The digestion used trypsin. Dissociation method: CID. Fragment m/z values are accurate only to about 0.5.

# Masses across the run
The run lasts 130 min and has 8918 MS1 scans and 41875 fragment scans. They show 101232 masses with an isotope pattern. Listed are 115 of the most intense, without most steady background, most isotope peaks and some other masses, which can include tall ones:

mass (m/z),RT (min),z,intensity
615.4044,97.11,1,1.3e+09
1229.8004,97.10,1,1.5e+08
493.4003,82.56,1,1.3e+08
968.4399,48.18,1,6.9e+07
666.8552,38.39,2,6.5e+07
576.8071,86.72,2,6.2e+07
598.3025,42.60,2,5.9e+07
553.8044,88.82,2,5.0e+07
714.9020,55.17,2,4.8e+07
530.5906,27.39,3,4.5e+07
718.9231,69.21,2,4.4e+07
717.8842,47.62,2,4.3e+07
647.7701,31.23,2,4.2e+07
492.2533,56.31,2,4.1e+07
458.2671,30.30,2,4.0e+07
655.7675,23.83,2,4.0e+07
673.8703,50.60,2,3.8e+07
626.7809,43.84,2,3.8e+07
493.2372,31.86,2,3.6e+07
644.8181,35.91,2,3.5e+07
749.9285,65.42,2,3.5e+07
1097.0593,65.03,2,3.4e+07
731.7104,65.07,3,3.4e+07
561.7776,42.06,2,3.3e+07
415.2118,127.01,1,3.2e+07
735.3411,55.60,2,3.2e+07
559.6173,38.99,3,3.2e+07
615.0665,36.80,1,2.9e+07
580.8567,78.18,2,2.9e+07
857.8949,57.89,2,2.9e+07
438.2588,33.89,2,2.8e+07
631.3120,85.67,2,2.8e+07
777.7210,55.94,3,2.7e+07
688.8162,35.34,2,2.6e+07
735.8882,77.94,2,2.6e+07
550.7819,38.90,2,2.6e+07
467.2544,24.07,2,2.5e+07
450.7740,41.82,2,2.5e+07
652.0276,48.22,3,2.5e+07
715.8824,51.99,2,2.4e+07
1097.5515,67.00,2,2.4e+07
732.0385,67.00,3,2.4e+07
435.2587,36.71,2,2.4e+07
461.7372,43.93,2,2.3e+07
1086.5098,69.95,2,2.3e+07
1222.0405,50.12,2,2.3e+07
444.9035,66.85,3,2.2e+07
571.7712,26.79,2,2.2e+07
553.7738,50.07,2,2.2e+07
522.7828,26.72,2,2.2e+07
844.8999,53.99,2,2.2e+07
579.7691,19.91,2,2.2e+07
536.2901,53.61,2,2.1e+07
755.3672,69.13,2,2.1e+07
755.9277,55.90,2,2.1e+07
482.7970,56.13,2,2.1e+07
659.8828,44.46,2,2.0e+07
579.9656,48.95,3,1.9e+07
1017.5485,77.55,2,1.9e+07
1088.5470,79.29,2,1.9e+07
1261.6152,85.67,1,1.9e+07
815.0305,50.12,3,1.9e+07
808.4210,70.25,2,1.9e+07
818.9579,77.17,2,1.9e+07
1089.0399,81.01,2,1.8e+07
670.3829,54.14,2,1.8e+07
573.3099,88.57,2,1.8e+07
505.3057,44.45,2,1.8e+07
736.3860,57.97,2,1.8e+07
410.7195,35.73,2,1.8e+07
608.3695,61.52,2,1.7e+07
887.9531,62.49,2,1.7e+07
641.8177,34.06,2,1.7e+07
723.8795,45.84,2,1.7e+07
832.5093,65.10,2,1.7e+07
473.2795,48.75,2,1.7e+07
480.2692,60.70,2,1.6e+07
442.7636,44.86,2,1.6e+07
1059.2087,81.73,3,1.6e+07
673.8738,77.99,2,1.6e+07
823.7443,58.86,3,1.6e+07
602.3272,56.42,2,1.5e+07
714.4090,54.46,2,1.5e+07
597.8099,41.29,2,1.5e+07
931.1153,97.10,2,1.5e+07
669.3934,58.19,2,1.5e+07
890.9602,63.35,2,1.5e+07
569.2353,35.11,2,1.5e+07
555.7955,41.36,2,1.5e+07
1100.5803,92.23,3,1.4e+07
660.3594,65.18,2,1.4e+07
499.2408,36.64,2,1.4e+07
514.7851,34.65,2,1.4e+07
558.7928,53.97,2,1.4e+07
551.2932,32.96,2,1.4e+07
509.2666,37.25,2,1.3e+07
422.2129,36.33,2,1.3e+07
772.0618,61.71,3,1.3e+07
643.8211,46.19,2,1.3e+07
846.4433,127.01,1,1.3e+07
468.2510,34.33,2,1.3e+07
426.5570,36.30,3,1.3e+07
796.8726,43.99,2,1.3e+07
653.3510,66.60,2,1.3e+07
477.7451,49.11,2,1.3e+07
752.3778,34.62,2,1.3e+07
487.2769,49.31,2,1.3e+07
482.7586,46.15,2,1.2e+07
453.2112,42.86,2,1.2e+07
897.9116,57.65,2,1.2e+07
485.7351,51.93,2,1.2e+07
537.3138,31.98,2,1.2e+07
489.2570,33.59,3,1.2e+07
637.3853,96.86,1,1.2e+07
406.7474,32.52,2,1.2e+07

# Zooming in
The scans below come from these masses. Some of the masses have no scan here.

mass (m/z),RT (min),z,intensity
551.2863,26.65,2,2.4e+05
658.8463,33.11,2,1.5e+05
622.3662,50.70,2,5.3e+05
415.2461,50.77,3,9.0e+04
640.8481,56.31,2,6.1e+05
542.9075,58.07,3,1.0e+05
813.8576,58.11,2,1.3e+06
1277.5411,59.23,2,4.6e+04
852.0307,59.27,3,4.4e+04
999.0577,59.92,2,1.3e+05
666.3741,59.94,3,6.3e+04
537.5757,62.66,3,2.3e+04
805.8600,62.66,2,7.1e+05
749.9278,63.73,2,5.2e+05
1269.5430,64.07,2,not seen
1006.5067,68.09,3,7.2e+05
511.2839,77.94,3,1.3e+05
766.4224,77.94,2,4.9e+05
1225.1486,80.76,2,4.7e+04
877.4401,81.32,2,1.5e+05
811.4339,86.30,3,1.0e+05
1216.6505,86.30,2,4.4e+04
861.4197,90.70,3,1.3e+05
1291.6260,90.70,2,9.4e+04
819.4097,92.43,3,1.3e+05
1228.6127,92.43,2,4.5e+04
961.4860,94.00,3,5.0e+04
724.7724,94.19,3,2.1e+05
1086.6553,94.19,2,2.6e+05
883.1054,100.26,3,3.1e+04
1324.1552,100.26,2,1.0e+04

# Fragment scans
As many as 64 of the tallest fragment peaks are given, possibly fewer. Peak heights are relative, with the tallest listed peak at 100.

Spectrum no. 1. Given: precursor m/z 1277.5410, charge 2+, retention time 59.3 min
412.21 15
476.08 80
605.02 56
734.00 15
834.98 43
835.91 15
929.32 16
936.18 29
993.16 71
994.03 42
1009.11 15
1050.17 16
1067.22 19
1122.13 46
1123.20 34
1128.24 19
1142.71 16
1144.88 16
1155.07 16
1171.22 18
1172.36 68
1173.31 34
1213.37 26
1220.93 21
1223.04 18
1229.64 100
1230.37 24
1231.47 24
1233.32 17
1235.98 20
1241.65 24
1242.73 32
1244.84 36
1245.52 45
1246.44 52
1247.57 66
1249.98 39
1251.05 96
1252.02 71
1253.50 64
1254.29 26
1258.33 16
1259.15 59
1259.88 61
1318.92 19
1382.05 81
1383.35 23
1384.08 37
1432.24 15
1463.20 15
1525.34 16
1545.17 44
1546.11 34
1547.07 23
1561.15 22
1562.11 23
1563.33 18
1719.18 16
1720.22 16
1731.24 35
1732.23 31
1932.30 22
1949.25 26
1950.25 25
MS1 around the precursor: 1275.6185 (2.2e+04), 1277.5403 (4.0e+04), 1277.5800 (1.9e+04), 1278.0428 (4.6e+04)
Top candidate: VLGYSSSEWYMEEGTTEEPM[Oxidation]GR
Conf.: 99%
Alternative assignments: none
Peak annotations: 476.08: y4; 605.02: y5; 734.00: y6; 834.98: y7; 936.18: y8; 993.16: y9; 1122.13: y10; 1251.05: y11; 1545.17: y13; 1731.24: y14; 1142.71: y19^2+; 1171.22: y20^2+; 1009.11: b9; 1172.36: b10; 1432.24: b12; 1561.15: b13; 1233.32: y11-H2O; 835.91: y7 isotope; 994.03: y9 isotope; 1123.20: y10 isotope; 1173.31: b10 isotope; 1252.02: y11 isotope; 1546.11: y13 isotope; 1562.11: b13 isotope; 1732.23: y14 isotope

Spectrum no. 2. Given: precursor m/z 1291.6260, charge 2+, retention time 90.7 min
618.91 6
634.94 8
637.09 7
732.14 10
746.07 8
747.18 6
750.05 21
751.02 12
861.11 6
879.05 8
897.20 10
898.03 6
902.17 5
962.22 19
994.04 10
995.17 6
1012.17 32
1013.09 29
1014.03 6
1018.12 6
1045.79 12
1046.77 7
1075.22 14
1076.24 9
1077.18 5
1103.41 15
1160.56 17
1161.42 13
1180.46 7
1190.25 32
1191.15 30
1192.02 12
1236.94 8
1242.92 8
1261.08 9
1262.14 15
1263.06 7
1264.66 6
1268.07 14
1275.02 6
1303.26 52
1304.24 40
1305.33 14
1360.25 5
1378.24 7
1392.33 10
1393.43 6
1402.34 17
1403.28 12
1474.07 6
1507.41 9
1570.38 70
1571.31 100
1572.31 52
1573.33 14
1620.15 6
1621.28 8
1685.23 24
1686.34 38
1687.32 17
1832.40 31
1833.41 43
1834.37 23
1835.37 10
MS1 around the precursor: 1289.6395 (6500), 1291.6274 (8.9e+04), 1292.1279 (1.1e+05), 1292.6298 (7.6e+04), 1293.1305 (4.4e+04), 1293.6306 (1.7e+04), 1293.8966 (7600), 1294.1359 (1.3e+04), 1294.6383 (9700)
Top candidate: VYDN[Deamidated]GSIFDPAVLDLTDEDLLEK
Conf.: 90%
Alternative assignments: none
Peak annotations: 746.07: y6; 861.11: y7; 962.22: y8; 1075.22: y9; 1190.25: y10; 1303.26: y11; 1402.34: y12; 1570.38: y14; 1045.79: y19^2+; 1160.56: y21^2+; 637.09: b6; 750.05: b7; 897.20: b8; 1012.17: b9; 1180.46: b11; 1392.33: b13; 1507.41: b14; 618.91: b6-H2O; 732.14: b7-H2O; 879.05: b8-H2O; 994.04: b9-H2O; 751.02: b7 isotope; 898.03: b8 isotope; 1076.24: y9 isotope; 1304.24: y11 isotope; 1393.43: b13 isotope; 1403.28: y12 isotope

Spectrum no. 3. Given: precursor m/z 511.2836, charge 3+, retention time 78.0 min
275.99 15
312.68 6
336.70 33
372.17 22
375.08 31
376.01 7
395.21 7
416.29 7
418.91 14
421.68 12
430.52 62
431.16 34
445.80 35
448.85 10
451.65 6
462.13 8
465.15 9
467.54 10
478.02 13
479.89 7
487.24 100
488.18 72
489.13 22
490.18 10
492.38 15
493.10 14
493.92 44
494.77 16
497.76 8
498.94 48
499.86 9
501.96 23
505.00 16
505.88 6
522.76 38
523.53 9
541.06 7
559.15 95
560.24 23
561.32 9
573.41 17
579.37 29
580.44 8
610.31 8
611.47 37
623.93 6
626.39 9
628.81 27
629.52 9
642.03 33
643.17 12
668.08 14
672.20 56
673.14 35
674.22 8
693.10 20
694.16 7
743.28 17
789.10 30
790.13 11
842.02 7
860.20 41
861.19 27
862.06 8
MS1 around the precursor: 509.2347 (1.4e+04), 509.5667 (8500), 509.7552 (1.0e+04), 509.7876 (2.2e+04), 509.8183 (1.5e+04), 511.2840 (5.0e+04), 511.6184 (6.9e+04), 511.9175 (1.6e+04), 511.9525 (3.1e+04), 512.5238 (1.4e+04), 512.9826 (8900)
Top candidate: GPGTSLEFALAIVEK
Conf.: 99%
Alternative assignments: none
Peak annotations: 275.99: y2; 375.08: y3; 559.15: y5; 672.20: y6; 336.70: y6^2+; 743.28: y7; 372.17: y7^2+; 445.80: y8^2+; 610.31: y11^2+; 642.03: b7; 789.10: b8; 395.21: b8^2+; 860.20: b9; 430.52: b9^2+; 487.24: b10^2+; 522.76: b11^2+; 579.37: b12^2+; 628.81: b13^2+; 693.10: b14^2+; 541.06: y5-H2O; 421.68: b9-H2O^2+; 478.02: b10-H2O^2+; 376.01: y3 isotope; 560.24: y5 isotope; 643.17: b7 isotope; 790.13: b8 isotope; 861.19: b9 isotope

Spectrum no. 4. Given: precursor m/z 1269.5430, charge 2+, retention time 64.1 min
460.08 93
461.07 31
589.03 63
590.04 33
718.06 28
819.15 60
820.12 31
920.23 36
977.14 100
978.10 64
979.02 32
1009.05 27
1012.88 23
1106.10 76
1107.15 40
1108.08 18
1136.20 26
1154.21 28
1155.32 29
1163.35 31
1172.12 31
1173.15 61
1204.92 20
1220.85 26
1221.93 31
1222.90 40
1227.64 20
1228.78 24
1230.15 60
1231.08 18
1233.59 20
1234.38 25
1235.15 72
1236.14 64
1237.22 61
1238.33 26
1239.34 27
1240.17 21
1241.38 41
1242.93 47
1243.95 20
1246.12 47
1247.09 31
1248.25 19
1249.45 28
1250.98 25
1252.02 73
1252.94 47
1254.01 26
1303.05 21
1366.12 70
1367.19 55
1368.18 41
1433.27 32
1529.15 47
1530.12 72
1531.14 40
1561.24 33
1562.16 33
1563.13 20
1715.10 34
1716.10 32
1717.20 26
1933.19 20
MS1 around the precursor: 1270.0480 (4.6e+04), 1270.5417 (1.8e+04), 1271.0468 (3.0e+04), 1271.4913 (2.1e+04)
Relative to scan 1, this peptide measures about 16.00 Da lighter. Recurring here: that scan's b9, b10 and b13. Shifted by that mass: scan 1's y4 to 460.08, y5 to 589.03, y6 to 718.06, y7 to 819.15, y8 to 920.23.
Top candidate: VLGYSSSEWYMEEGTTEEPMGR
Conf.: 99%
Alternative assignments: none
Peak annotations: 460.08: y4; 589.03: y5; 718.06: y6; 819.15: y7; 920.23: y8; 977.14: y9; 1106.10: y10; 1235.15: y11; 1366.12: y12; 1529.15: y13; 1163.35: y20^2+; 1009.05: b9; 1172.12: b10; 1561.24: b13; 1154.21: b10-H2O; 461.07: y4 isotope; 820.12: y7 isotope; 978.10: y9 isotope; 1107.15: y10 isotope; 1236.14: y11 isotope; 1367.19: y12 isotope; 1562.16: b13 isotope

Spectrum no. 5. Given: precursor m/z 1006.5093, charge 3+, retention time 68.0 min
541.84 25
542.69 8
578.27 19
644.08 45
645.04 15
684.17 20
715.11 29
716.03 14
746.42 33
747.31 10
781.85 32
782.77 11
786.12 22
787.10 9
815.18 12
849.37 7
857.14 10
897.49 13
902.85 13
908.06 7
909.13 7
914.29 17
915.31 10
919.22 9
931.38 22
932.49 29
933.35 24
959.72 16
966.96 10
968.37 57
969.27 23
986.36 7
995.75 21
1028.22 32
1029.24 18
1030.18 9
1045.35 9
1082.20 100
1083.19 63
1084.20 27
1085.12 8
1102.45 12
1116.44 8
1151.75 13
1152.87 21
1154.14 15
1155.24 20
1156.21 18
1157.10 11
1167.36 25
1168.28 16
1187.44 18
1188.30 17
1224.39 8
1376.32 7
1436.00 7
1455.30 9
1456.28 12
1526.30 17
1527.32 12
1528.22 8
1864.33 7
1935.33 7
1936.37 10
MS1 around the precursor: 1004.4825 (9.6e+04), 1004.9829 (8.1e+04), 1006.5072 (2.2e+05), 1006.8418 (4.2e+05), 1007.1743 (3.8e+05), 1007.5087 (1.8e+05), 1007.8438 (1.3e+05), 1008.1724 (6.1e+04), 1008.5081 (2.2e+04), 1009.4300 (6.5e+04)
Top candidate: NVEDLIMNVGAGGGGAAPVAAAPAGAAAPAAEEK
Conf.: 90%
Alternative assignments: none
Peak annotations: 644.08: y6; 715.11: y7; 786.12: y8; 857.14: y9; 914.29: y10; 1082.20: y12; 1224.39: y14; 746.42: y17^2+; 781.85: y18^2+; 902.85: y22^2+; 931.38: y23^2+; 966.96: y24^2+; 995.75: y25^2+; 1045.35: y26^2+; 1102.45: y27^2+; 1167.36: y28^2+; 684.17: b6; 815.18: b7; 1028.22: b9; 1455.30: b16; 897.49: b20^2+; 968.37: b22^2+; 1116.44: b26^2+; 1151.75: b27^2+; 1187.44: b28^2+; 1436.00: b33^2+; 986.36: y25-H2O^2+; 645.04: y6 isotope; 716.03: y7 isotope; 787.10: y8 isotope; 915.31: y10 isotope; 1029.24: b9 isotope; 1083.19: y12 isotope

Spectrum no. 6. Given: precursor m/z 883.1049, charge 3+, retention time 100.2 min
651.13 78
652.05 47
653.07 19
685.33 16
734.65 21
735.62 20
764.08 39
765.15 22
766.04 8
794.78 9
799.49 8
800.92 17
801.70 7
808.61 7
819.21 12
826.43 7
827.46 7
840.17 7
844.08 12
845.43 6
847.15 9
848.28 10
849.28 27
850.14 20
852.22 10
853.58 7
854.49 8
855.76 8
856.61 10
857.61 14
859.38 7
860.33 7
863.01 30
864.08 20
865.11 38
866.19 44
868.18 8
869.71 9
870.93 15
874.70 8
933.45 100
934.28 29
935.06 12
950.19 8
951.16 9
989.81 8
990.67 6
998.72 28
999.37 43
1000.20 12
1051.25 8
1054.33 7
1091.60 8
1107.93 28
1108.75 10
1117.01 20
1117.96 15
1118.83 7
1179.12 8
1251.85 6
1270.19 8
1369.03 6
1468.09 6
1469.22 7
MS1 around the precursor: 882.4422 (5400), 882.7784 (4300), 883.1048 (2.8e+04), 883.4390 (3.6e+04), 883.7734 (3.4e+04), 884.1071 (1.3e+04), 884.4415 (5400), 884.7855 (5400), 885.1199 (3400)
Top candidate: DIWPSNDEIAEVVQTSVLPEMFK
Conf.: 90%
Alternative assignments: none
Peak annotations: 651.13: y5; 764.08: y6; 863.01: y7; 950.19: y8; 1051.25: y9; 1117.01: y20^2+; 1270.19: b11; 685.33: b12^2+; 734.65: b13^2+; 849.28: b15^2+; 999.37: b18^2+; 1107.93: y20-H2O^2+; 840.17: b15-H2O^2+; 933.45: b17-H2O^2+; 989.81: b18-H2O^2+; 765.15: y6 isotope; 864.08: y7 isotope

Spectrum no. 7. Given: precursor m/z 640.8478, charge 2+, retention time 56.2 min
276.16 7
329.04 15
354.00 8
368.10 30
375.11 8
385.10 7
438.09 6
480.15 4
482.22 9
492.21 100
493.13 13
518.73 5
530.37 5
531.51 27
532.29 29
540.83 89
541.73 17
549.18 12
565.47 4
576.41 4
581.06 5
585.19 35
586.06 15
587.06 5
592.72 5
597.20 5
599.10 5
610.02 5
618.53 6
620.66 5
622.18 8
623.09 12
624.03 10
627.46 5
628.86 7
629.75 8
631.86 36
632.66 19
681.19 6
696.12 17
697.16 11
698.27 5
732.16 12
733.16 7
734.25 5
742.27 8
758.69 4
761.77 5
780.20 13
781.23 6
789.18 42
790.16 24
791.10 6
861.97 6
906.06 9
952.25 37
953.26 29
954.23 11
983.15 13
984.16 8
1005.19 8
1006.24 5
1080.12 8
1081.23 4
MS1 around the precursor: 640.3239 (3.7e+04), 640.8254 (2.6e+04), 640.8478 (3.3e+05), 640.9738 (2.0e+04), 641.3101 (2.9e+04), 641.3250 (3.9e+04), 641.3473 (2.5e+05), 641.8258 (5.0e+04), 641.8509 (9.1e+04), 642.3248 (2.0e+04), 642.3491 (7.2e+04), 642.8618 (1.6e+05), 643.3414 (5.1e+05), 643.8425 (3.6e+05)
Top candidate: SLQYGFPIVEK
Conf.: 99%
Alternative assignments: none
Peak annotations: 276.16: y2; 375.11: y3; 585.19: y5; 732.16: y6; 789.18: y7; 952.25: y8; 540.83: y9^2+; 597.20: y10^2+; 329.04: b3; 492.21: b4; 549.18: b5; 696.12: b6; 906.06: b8; 631.86: precursor-H2O^2+; 493.13: b4 isotope; 586.06: y5 isotope; 733.16: y6 isotope; 790.16: y7 isotope; 953.26: y8 isotope

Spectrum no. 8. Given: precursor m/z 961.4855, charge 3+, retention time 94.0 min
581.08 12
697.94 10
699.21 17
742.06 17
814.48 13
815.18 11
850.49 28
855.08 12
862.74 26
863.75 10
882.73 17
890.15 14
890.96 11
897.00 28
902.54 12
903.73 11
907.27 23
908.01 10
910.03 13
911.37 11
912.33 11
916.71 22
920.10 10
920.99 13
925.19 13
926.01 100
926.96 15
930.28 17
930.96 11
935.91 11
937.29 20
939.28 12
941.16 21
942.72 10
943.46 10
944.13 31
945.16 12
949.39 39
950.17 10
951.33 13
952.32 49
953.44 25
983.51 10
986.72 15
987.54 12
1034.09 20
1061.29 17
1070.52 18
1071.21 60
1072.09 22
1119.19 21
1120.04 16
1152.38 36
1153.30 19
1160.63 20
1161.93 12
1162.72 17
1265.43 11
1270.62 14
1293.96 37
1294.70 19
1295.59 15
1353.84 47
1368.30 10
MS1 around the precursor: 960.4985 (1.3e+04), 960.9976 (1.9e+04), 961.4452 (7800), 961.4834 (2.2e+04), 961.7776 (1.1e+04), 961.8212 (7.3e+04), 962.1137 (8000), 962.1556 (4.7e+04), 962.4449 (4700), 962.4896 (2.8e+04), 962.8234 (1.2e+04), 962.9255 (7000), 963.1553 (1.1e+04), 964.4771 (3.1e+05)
Top candidate: YGQVISENVEPVNQAALSQLYSTLTSA
Conf.: 60%
Alternative assignments: none
Peak annotations: 983.51: y9; 1070.52: y10; 815.18: b15^2+; 850.49: b16^2+; 907.27: b17^2+; 1071.21: b20^2+; 1152.38: b21^2+; 1353.84: b25^2+

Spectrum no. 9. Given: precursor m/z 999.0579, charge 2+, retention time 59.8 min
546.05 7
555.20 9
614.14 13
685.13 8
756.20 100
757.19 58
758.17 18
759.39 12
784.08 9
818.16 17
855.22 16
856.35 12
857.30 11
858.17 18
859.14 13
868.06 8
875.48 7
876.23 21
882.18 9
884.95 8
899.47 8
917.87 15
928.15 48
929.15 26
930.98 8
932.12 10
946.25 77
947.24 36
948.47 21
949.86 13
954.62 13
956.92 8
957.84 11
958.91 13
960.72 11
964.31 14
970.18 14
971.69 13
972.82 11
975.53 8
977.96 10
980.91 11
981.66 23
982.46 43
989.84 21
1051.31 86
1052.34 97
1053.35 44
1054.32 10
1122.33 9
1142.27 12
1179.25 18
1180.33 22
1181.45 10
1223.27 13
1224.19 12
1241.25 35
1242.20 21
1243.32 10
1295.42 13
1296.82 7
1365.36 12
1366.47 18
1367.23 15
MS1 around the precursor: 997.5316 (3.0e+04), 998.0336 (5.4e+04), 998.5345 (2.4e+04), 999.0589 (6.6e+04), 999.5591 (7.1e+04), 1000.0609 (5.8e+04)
Top candidate: FVQGTVADGAPVVPISAQLK
Conf.: 90%
Alternative assignments: none
Peak annotations: 546.05: y5; 756.20: y7; 855.22: y8; 1051.31: y10; 1122.33: y11; 1179.25: y12; 1365.36: y14; 818.16: b8; 946.25: b10; 1142.27: b12; 1241.25: b13; 614.14: b6-H2O; 685.13: b7-H2O; 858.17: b9-NH3; 928.15: b10-H2O; 989.84: precursor-H2O^2+; 757.19: y7 isotope; 859.14: b9-NH3 isotope; 947.24: b10 isotope; 1242.20: b13 isotope

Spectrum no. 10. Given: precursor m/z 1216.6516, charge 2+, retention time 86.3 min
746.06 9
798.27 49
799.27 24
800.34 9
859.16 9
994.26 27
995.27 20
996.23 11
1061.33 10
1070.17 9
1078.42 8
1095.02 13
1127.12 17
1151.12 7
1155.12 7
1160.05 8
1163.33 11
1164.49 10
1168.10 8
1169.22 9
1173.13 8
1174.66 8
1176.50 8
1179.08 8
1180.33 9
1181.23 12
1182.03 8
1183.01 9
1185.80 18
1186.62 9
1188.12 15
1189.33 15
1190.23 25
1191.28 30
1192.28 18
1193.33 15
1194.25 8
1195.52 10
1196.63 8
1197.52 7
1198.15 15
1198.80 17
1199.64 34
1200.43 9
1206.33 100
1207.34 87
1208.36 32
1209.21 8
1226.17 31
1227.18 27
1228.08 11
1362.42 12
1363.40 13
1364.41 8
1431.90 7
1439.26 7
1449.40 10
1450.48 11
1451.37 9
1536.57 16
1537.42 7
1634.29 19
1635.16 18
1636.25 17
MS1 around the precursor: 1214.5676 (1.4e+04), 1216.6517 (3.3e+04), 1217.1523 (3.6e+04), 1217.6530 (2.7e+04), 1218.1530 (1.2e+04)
Top candidate: GYMVLFGQSSGVPDPVPLSALAVK
Conf.: 90%
Alternative assignments: none
Peak annotations: 798.27: y8; 994.26: y10; 1206.33: y12; 1362.42: y14; 1449.40: y15; 1536.57: y16; 1070.17: b10; 1127.12: b11; 1226.17: b12; 799.27: y8 isotope; 995.27: y10 isotope; 1227.18: b12 isotope; 1363.40: y14 isotope; 1450.48: y15 isotope; 1537.42: y16 isotope

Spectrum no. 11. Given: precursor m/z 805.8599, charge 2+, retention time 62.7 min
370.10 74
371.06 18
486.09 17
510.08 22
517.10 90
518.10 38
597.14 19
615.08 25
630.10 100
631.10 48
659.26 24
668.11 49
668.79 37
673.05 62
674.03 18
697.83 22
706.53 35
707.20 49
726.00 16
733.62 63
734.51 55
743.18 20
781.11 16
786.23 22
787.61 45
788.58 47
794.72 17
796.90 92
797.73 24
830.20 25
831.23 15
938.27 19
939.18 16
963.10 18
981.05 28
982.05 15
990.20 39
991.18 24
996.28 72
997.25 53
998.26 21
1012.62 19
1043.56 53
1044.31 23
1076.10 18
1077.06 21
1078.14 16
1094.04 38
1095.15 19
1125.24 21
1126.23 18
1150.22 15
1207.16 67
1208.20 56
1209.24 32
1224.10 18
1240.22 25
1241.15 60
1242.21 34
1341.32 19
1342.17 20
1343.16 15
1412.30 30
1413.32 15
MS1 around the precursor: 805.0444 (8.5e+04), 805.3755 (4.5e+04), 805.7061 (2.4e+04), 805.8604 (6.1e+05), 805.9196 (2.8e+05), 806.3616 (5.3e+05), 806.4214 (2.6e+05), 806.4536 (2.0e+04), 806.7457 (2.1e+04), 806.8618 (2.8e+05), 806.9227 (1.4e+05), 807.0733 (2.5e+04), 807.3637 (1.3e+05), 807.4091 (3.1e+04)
Top candidate: GSMQGC[Carbamidomethyl]C[Carbamidomethyl]SILFTLH
Conf.: 99%
Alternative assignments: none
Peak annotations: 370.10: y3; 517.10: y4; 630.10: y5; 743.18: y6; 830.20: y7; 990.20: y8; 1150.22: y9; 1207.16: y10; 668.11: y11^2+; 733.62: y12^2+; 781.11: b7; 981.05: b9; 1094.04: b10; 1241.15: b11; 1342.17: b12; 963.10: b9-H2O; 1076.10: b10-H2O; 1077.06: b10-NH3; 1224.10: b11-NH3; 796.90: precursor-H2O^2+; 371.06: y3 isotope; 518.10: y4 isotope; 631.10: y5 isotope; 831.23: y7 isotope; 982.05: b9 isotope; 991.18: y8 isotope; 1078.14: b10-NH3 isotope; 1095.15: b10 isotope; 1208.20: y10 isotope; 1242.21: b11 isotope; 1343.16: b12 isotope

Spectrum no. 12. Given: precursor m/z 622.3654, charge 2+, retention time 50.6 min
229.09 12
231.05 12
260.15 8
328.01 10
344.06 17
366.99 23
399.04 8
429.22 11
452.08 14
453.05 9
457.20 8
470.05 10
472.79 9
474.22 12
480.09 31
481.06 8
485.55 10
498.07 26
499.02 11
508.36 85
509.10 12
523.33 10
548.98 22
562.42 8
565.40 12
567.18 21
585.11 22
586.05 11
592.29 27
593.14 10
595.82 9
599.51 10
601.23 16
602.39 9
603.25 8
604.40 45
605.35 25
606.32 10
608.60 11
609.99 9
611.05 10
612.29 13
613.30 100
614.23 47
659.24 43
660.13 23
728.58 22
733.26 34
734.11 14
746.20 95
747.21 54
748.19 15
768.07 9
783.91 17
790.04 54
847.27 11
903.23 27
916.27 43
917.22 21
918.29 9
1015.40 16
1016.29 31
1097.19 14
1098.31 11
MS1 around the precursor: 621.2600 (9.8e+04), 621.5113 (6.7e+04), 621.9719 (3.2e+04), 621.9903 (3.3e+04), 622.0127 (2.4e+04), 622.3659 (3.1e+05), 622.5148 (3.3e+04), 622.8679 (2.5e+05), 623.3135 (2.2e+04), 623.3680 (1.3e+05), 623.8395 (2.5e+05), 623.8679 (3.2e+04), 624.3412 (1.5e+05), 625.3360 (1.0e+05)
Top candidate: EVVGLSGQTLLK
Conf.: 99%
Alternative assignments: none
Peak annotations: 260.15: y2; 474.22: y4; 659.24: y6; 746.20: y7; 916.27: y9; 1015.40: y10; 508.36: y10^2+; 328.01: b3; 498.07: b5; 585.11: b6; 457.20: y4-NH3; 366.99: b4-H2O; 480.09: b5-H2O; 567.18: b6-H2O; 470.05: a5; 613.30: precursor-H2O^2+; 499.02: b5 isotope; 586.05: b6 isotope; 660.13: y6 isotope; 747.21: y7 isotope; 917.22: y9 isotope

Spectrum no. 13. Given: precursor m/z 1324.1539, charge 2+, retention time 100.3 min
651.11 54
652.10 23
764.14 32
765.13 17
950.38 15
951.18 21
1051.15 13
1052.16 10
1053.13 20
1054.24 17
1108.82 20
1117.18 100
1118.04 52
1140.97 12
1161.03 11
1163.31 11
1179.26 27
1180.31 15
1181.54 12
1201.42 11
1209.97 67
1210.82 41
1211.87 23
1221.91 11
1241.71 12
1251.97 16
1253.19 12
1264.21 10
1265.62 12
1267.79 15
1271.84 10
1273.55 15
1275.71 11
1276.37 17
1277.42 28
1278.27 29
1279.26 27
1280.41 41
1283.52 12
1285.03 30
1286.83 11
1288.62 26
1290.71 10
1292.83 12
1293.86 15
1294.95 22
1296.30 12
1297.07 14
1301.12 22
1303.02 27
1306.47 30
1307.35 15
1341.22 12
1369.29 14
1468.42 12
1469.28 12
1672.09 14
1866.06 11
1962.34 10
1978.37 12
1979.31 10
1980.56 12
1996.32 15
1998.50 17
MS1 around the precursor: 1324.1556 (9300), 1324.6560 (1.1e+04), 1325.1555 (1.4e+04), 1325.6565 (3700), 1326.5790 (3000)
The same neutral mass as scan 6, in a different charge state and at about the same time. Shared peaks include scan 6's y5, y6, y8, y9 and y20^2+.
Top candidate: DIWPSNDEIAEVVQTSVLPEMFK
Conf.: 90%
Alternative assignments: none
Peak annotations: 651.11: y5; 764.14: y6; 950.38: y8; 1051.15: y9; 1179.26: y10; 1278.27: y11; 1117.18: y20^2+; 1209.97: y21^2+; 1369.29: b12; 1468.42: b13; 1053.13: b9-NH3; 652.10: y5 isotope; 765.13: y6 isotope; 1054.24: b9-NH3 isotope; 1180.31: y10 isotope; 1279.26: y11 isotope; 1469.28: b13 isotope

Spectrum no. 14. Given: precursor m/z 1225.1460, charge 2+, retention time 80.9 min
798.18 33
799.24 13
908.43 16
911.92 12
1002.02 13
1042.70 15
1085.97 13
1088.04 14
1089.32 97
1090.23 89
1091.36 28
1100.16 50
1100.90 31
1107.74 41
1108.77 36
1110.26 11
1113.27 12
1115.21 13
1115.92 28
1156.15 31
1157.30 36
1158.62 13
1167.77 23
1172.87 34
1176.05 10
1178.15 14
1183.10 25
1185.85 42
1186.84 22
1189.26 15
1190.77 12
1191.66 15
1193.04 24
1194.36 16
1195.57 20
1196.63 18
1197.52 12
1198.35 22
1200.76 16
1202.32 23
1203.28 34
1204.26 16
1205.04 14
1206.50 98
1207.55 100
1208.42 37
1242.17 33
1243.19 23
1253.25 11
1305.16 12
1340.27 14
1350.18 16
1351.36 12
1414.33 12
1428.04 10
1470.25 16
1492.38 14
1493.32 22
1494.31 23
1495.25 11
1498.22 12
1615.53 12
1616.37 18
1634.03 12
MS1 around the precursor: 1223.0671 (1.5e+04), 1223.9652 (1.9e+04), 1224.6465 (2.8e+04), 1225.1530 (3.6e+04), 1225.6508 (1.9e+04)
Top candidate: unassigned

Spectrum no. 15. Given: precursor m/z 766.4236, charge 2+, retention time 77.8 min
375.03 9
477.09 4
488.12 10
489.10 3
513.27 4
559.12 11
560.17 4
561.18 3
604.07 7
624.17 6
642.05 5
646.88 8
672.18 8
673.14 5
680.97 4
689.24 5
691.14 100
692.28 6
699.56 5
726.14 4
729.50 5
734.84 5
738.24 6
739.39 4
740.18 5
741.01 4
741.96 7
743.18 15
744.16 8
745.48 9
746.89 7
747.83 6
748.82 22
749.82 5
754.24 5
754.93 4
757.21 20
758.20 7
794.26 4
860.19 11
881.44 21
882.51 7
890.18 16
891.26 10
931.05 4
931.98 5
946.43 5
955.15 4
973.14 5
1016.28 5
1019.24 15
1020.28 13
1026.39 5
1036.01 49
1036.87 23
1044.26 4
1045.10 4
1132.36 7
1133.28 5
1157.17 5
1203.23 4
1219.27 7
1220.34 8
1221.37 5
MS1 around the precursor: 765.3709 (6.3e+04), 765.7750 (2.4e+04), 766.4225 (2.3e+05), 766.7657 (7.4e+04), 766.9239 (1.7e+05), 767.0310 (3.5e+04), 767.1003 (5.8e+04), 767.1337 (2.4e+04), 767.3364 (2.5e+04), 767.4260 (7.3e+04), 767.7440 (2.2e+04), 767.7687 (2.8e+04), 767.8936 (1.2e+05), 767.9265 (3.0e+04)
Same neutral mass as scan 3, at another charge and at about the same time. Recurring here: that scan's b7, b9, y3, y5, y6 and y7.
Top candidate: GPGTSLEFALAIVEK
Conf.: 99%
Alternative assignments: none
Peak annotations: 375.03: y3; 488.12: y4; 559.12: y5; 672.18: y6; 743.18: y7; 890.18: y8; 1019.24: y9; 1132.36: y10; 642.05: b7; 860.19: b9; 973.14: b10; 1044.26: b11; 726.14: y7-NH3; 624.17: b7-H2O; 955.15: b10-H2O; 1026.39: b11-H2O; 757.21: precursor-H2O^2+; 489.10: y4 isotope; 560.17: y5 isotope; 744.16: y7 isotope; 891.26: y8 isotope; 1133.28: y10 isotope

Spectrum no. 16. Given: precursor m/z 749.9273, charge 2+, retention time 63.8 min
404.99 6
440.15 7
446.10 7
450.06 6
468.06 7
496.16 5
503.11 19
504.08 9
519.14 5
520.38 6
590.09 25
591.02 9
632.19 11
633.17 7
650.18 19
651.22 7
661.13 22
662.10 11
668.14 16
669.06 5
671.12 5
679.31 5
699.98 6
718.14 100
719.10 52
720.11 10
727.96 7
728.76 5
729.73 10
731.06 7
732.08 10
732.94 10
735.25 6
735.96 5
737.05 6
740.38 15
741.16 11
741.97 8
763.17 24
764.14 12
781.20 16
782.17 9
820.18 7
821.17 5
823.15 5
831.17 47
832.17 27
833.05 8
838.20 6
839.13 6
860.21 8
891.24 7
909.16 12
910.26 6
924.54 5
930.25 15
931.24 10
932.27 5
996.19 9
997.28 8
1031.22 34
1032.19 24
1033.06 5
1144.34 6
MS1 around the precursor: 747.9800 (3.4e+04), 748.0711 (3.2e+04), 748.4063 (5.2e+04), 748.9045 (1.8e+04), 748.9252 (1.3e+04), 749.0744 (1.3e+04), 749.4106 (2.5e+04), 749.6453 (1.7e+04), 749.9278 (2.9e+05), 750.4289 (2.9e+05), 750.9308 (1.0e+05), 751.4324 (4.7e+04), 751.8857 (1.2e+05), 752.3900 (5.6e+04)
Top candidate: GPLSITVLGASGDLAK
Conf.: 99%
Alternative assignments: none
Peak annotations: 446.10: y4; 503.11: y5; 590.09: y6; 661.13: y7; 718.14: y8; 831.17: y9; 930.25: y10; 1031.22: y11; 1144.34: y12; 468.06: b5; 668.14: b7; 781.20: b8; 838.20: b9; 909.16: b10; 996.19: b11; 450.06: b5-H2O; 650.18: b7-H2O; 763.17: b8-H2O; 820.18: b9-H2O; 891.24: b10-H2O; 504.08: y5 isotope; 591.02: y6 isotope; 651.22: b7-H2O isotope; 662.10: y7 isotope; 669.06: b7 isotope; 719.10: y8 isotope; 764.14: b8-H2O isotope; 782.17: b8 isotope; 832.17: y9 isotope; 910.26: b10 isotope; 931.24: y10 isotope; 1032.19: y11 isotope

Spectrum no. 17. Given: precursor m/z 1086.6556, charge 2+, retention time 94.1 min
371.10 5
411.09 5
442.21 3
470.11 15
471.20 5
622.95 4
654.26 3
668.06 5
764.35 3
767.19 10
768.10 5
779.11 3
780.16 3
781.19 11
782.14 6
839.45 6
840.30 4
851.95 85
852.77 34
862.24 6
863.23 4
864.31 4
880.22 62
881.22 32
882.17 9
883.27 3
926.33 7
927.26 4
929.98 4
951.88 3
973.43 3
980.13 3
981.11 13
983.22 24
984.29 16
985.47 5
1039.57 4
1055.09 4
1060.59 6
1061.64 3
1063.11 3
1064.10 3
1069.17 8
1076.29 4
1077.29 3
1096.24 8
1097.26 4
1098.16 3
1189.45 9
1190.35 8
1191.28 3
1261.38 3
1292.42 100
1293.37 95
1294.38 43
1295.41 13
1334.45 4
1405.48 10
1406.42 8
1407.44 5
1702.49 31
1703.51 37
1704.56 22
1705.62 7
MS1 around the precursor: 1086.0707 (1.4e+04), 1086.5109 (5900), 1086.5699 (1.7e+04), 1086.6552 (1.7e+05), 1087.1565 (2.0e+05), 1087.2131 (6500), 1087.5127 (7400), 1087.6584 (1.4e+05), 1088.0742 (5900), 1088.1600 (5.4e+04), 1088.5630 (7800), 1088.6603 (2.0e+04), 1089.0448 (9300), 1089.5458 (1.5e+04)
Top candidate: IVTGVPEAIPVIGSPLVELLR
Conf.: 99%
Alternative assignments: none
Peak annotations: 839.45: y7; 926.33: y8; 983.22: y9; 1096.24: y10; 1292.42: y12; 1405.48: y13; 851.95: y16^2+; 929.98: y18^2+; 371.10: b4; 470.11: b5; 767.19: b8; 880.22: b9; 1076.29: b11; 1189.45: b12; 862.24: b9-H2O; 668.06: a7; 471.20: b5 isotope; 768.10: b8 isotope; 863.23: b9-H2O isotope; 881.22: b9 isotope; 927.26: y8 isotope; 984.29: y9 isotope; 1077.29: b11 isotope; 1097.26: y10 isotope; 1190.35: b12 isotope; 1293.37: y12 isotope; 1406.42: y13 isotope

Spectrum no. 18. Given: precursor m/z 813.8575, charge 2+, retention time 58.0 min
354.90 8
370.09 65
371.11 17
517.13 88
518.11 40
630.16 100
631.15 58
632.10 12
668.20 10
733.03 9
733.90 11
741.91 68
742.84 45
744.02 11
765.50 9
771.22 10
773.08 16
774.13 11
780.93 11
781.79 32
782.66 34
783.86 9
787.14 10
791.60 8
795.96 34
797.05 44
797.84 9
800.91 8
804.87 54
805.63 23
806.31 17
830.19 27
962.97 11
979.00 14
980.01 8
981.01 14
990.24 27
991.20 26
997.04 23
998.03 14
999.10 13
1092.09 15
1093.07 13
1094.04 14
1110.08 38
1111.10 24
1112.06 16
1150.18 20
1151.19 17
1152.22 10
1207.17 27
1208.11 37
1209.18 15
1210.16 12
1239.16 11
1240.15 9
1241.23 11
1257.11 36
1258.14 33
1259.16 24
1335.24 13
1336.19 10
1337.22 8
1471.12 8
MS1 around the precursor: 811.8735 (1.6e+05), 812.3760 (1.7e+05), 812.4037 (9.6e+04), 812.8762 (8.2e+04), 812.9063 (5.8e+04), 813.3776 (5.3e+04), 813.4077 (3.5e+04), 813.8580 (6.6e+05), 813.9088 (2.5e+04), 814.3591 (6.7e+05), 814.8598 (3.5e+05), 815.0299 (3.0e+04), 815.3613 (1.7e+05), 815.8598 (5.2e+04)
Compared with scan 11, the neutral mass is about 16.00 Da heavier. Shared peaks include scan 11's y3, y4, y5, y7, y8, y9, y10 and y11^2+. Shifted by that mass, divided by the ion's charge: that scan's b7 to 797.05, b9 to 997.04, b10 to 1110.08, b11 to 1257.11, y12^2+ to 741.91.
Top candidate: GSM[Oxidation]QGC[Carbamidomethyl]C[Carbamidomethyl]SILFTLH
Conf.: 99%
Alternative assignments: none
Peak annotations: 370.09: y3; 517.13: y4; 630.16: y5; 830.19: y7; 990.24: y8; 1150.18: y9; 1207.17: y10; 1335.24: y11; 668.20: y11^2+; 741.91: y12^2+; 797.05: b7; 997.04: b9; 1110.08: b10; 1257.11: b11; 979.00: b9-H2O; 1092.09: b10-H2O; 1239.16: b11-H2O; 804.87: precursor-H2O^2+; 371.11: y3 isotope; 518.11: y4 isotope; 980.01: b9-H2O isotope; 998.03: b9 isotope; 1093.07: b10-H2O isotope; 1111.10: b10 isotope; 1151.19: y9 isotope; 1240.15: b11-H2O isotope; 1258.14: b11 isotope; 1336.19: y11 isotope

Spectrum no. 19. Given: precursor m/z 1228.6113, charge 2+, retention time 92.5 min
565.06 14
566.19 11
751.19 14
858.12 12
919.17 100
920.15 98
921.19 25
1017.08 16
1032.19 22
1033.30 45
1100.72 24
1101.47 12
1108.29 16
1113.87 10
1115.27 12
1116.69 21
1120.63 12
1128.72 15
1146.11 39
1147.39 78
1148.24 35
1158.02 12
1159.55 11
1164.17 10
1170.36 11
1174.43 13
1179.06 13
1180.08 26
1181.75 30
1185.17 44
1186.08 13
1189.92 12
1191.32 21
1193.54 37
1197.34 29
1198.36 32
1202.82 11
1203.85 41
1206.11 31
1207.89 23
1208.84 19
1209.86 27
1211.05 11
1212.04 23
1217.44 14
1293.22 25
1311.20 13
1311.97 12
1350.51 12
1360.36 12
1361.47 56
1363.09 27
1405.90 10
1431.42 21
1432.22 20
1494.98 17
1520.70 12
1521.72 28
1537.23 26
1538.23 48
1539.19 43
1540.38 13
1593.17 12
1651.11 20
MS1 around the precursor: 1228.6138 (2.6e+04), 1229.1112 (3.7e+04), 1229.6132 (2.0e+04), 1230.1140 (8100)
Top candidate: LASC[Carbamidomethyl]FLDSMATLNLPAWGYGLR
Conf.: 90%
Alternative assignments: none
Peak annotations: 565.06: y5; 751.19: y6; 919.17: y8; 1032.19: y9; 1146.11: y10; 1360.36: y12; 1431.42: y13; 1197.34: b11; 1432.22: y13 isotope

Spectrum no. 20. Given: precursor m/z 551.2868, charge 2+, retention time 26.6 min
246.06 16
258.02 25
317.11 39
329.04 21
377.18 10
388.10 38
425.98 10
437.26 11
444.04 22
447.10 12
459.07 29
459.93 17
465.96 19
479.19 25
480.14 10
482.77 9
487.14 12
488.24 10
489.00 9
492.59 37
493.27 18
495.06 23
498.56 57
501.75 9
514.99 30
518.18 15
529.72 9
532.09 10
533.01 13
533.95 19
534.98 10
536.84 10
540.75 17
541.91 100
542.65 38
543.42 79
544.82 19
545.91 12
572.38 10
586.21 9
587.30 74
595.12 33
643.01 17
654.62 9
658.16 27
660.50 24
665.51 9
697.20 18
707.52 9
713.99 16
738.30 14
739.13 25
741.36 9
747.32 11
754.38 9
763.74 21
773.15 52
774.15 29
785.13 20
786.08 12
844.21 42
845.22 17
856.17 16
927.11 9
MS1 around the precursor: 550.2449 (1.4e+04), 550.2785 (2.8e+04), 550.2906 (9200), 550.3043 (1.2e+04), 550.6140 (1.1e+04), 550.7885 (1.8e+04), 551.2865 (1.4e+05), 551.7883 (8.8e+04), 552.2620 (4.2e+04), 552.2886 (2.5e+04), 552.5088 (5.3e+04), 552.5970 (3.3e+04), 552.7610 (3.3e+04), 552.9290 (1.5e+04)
Top candidate: SGLADAQAAAAR
Conf.: 99%
Alternative assignments: none
Peak annotations: 246.06: y2; 317.11: y3; 388.10: y4; 459.07: y5; 587.30: y6; 658.16: y7; 773.15: y8; 844.21: y9; 479.19: y10^2+; 258.02: b3; 329.04: b4; 444.04: b5; 514.99: b6; 785.13: b9; 856.17: b10; 425.98: b5-H2O; 697.20: b8-NH3; 541.91: precursor-H2O^2+; 774.15: y8 isotope; 786.08: b9 isotope; 845.22: y9 isotope

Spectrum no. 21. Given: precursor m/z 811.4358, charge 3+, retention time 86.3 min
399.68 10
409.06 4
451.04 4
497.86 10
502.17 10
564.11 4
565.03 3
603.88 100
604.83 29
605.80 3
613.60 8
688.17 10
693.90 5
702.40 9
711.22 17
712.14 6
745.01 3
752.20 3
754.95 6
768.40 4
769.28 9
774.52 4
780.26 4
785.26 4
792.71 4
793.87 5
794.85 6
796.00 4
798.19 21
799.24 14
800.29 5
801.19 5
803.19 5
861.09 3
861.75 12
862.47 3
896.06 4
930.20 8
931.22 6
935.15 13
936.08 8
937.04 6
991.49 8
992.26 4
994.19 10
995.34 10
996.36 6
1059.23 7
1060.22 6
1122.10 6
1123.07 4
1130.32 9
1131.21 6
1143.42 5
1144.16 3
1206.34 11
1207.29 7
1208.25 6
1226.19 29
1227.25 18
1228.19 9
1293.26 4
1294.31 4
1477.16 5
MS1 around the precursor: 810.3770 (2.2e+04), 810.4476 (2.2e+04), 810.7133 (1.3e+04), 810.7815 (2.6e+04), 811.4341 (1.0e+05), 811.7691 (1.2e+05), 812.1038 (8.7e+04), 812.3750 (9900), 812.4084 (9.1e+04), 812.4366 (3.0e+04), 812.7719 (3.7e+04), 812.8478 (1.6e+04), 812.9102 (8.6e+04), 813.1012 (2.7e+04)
The same neutral mass as scan 10, at another charge and at about the same time. Shared peaks include scan 10's b12, y8, y10 and y12.
Top candidate: GYMVLFGQSSGVPDPVPLSALAVK
Conf.: 90%
Alternative assignments: none
Peak annotations: 798.19: y8; 399.68: y8^2+; 994.19: y10; 497.86: y10^2+; 1206.34: y12; 603.88: y12^2+; 769.28: y16^2+; 861.75: y18^2+; 935.15: y19^2+; 991.49: y20^2+; 451.04: b4; 896.06: b8; 1226.19: b12; 613.60: b12^2+; 1143.42: b23^2+; 780.26: y8-H2O; 799.24: y8 isotope; 1207.29: y12 isotope; 1227.25: b12 isotope

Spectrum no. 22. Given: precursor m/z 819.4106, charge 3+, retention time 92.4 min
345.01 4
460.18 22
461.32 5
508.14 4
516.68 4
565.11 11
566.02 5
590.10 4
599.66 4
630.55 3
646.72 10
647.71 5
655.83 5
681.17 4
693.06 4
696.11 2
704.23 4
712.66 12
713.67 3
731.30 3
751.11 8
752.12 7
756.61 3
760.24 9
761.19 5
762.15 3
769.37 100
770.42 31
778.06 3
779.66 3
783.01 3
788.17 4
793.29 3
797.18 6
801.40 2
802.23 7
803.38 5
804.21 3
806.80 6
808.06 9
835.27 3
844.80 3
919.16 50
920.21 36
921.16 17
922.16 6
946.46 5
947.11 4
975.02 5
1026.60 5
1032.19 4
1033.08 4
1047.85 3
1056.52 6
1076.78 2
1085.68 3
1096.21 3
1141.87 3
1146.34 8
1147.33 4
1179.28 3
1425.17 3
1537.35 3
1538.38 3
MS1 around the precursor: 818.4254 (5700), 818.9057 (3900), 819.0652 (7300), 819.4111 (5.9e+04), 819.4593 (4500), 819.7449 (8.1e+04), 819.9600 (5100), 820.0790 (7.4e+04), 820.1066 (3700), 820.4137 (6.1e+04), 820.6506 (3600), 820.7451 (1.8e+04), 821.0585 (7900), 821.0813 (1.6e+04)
Same neutral mass as scan 19, in a different charge state and at about the same time. The peaks in common include that scan's y5, y6, y8, y9 and y10.
Top candidate: LASC[Carbamidomethyl]FLDSMATLNLPAWGYGLR
Conf.: 90%
Alternative assignments: none
Peak annotations: 345.01: y3; 508.14: y4; 565.11: y5; 751.11: y6; 919.16: y8; 460.18: y8^2+; 1032.19: y9; 1146.34: y10; 1096.21: b10; 655.83: b12^2+; 712.66: b13^2+; 769.37: b14^2+; 946.46: b17^2+; 1056.52: b19^2+; 1179.28: b11-H2O; 646.72: b12-H2O^2+; 760.24: b14-H2O^2+; 566.02: y5 isotope; 920.21: y8 isotope; 1147.33: y10 isotope

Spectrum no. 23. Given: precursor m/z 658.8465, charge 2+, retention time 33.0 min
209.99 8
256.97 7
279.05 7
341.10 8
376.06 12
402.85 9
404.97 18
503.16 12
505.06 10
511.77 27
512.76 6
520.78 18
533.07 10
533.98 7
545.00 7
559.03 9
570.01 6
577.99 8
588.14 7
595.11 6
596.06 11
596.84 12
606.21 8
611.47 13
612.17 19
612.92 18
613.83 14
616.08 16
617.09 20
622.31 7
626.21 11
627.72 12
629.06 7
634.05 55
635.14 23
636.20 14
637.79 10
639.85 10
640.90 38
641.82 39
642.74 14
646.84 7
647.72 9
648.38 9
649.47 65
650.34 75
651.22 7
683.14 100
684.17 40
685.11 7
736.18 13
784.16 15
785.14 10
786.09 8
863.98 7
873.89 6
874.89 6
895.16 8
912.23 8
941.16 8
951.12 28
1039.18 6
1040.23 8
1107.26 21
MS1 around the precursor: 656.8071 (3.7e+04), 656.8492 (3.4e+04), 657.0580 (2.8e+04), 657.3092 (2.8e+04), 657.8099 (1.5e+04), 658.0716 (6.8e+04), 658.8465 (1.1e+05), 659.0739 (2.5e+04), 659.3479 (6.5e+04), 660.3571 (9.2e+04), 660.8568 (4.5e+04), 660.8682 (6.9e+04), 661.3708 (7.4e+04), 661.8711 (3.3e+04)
Top candidate: YLQQTPPLN[Deamidated]GGK
Conf.: 50%
Alternative assignments: none
Peak annotations: 376.06: y4; 683.14: y7; 784.16: y8; 912.23: y9; 1040.23: y10; 520.78: y10^2+; 404.97: b3; 533.07: b4; 634.05: b5; 941.16: b8; 895.16: y9-NH3; 616.08: b5-H2O; 617.09: b5-NH3; 1039.18: b9-NH3; 505.06: a4; 606.21: a5; 649.47: precursor-H2O^2+; 635.14: b5 isotope; 684.17: y7 isotope

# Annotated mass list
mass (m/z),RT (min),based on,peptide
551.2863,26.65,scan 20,SGLADAQAAAAR
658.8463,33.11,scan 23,YLQQTPPLN[Deamidated]GGK (only a guess)
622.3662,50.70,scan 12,EVVGLSGQTLLK
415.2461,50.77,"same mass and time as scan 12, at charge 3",EVVGLSGQTLLK
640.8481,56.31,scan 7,SLQYGFPIVEK
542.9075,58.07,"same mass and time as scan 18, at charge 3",GSM[Oxidation]QGC[Carbamidomethyl]C[Carbamidomethyl]SILFTLH
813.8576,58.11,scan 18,GSM[Oxidation]QGC[Carbamidomethyl]C[Carbamidomethyl]SILFTLH
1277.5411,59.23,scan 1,VLGYSSSEWYMEEGTTEEPM[Oxidation]GR
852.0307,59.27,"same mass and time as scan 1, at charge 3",VLGYSSSEWYMEEGTTEEPM[Oxidation]GR
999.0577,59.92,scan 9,FVQGTVADGAPVVPISAQLK
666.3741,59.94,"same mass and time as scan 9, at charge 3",FVQGTVADGAPVVPISAQLK
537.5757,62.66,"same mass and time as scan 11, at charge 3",GSMQGC[Carbamidomethyl]C[Carbamidomethyl]SILFTLH
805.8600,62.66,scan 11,GSMQGC[Carbamidomethyl]C[Carbamidomethyl]SILFTLH
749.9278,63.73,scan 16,GPLSITVLGASGDLAK
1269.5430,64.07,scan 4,VLGYSSSEWYMEEGTTEEPMGR
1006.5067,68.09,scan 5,NVEDLIMNVGAGGGGAAPVAAAPAGAAAPAAEEK
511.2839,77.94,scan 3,GPGTSLEFALAIVEK
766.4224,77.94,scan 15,GPGTSLEFALAIVEK
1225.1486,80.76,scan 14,unassigned
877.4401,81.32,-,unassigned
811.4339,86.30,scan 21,GYMVLFGQSSGVPDPVPLSALAVK
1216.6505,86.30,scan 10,GYMVLFGQSSGVPDPVPLSALAVK
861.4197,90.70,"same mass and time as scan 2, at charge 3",VYDN[Deamidated]GSIFDPAVLDLTDEDLLEK
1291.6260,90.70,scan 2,VYDN[Deamidated]GSIFDPAVLDLTDEDLLEK
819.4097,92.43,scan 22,LASC[Carbamidomethyl]FLDSMATLNLPAWGYGLR
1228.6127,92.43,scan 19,LASC[Carbamidomethyl]FLDSMATLNLPAWGYGLR
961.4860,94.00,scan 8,YGQVISENVEPVNQAALSQLYSTLTSA (uncertain)
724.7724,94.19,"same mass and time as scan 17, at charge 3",IVTGVPEAIPVIGSPLVELLR
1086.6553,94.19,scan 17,IVTGVPEAIPVIGSPLVELLR
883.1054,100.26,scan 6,DIWPSNDEIAEVVQTSVLPEMFK
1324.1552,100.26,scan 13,DIWPSNDEIAEVVQTSVLPEMFK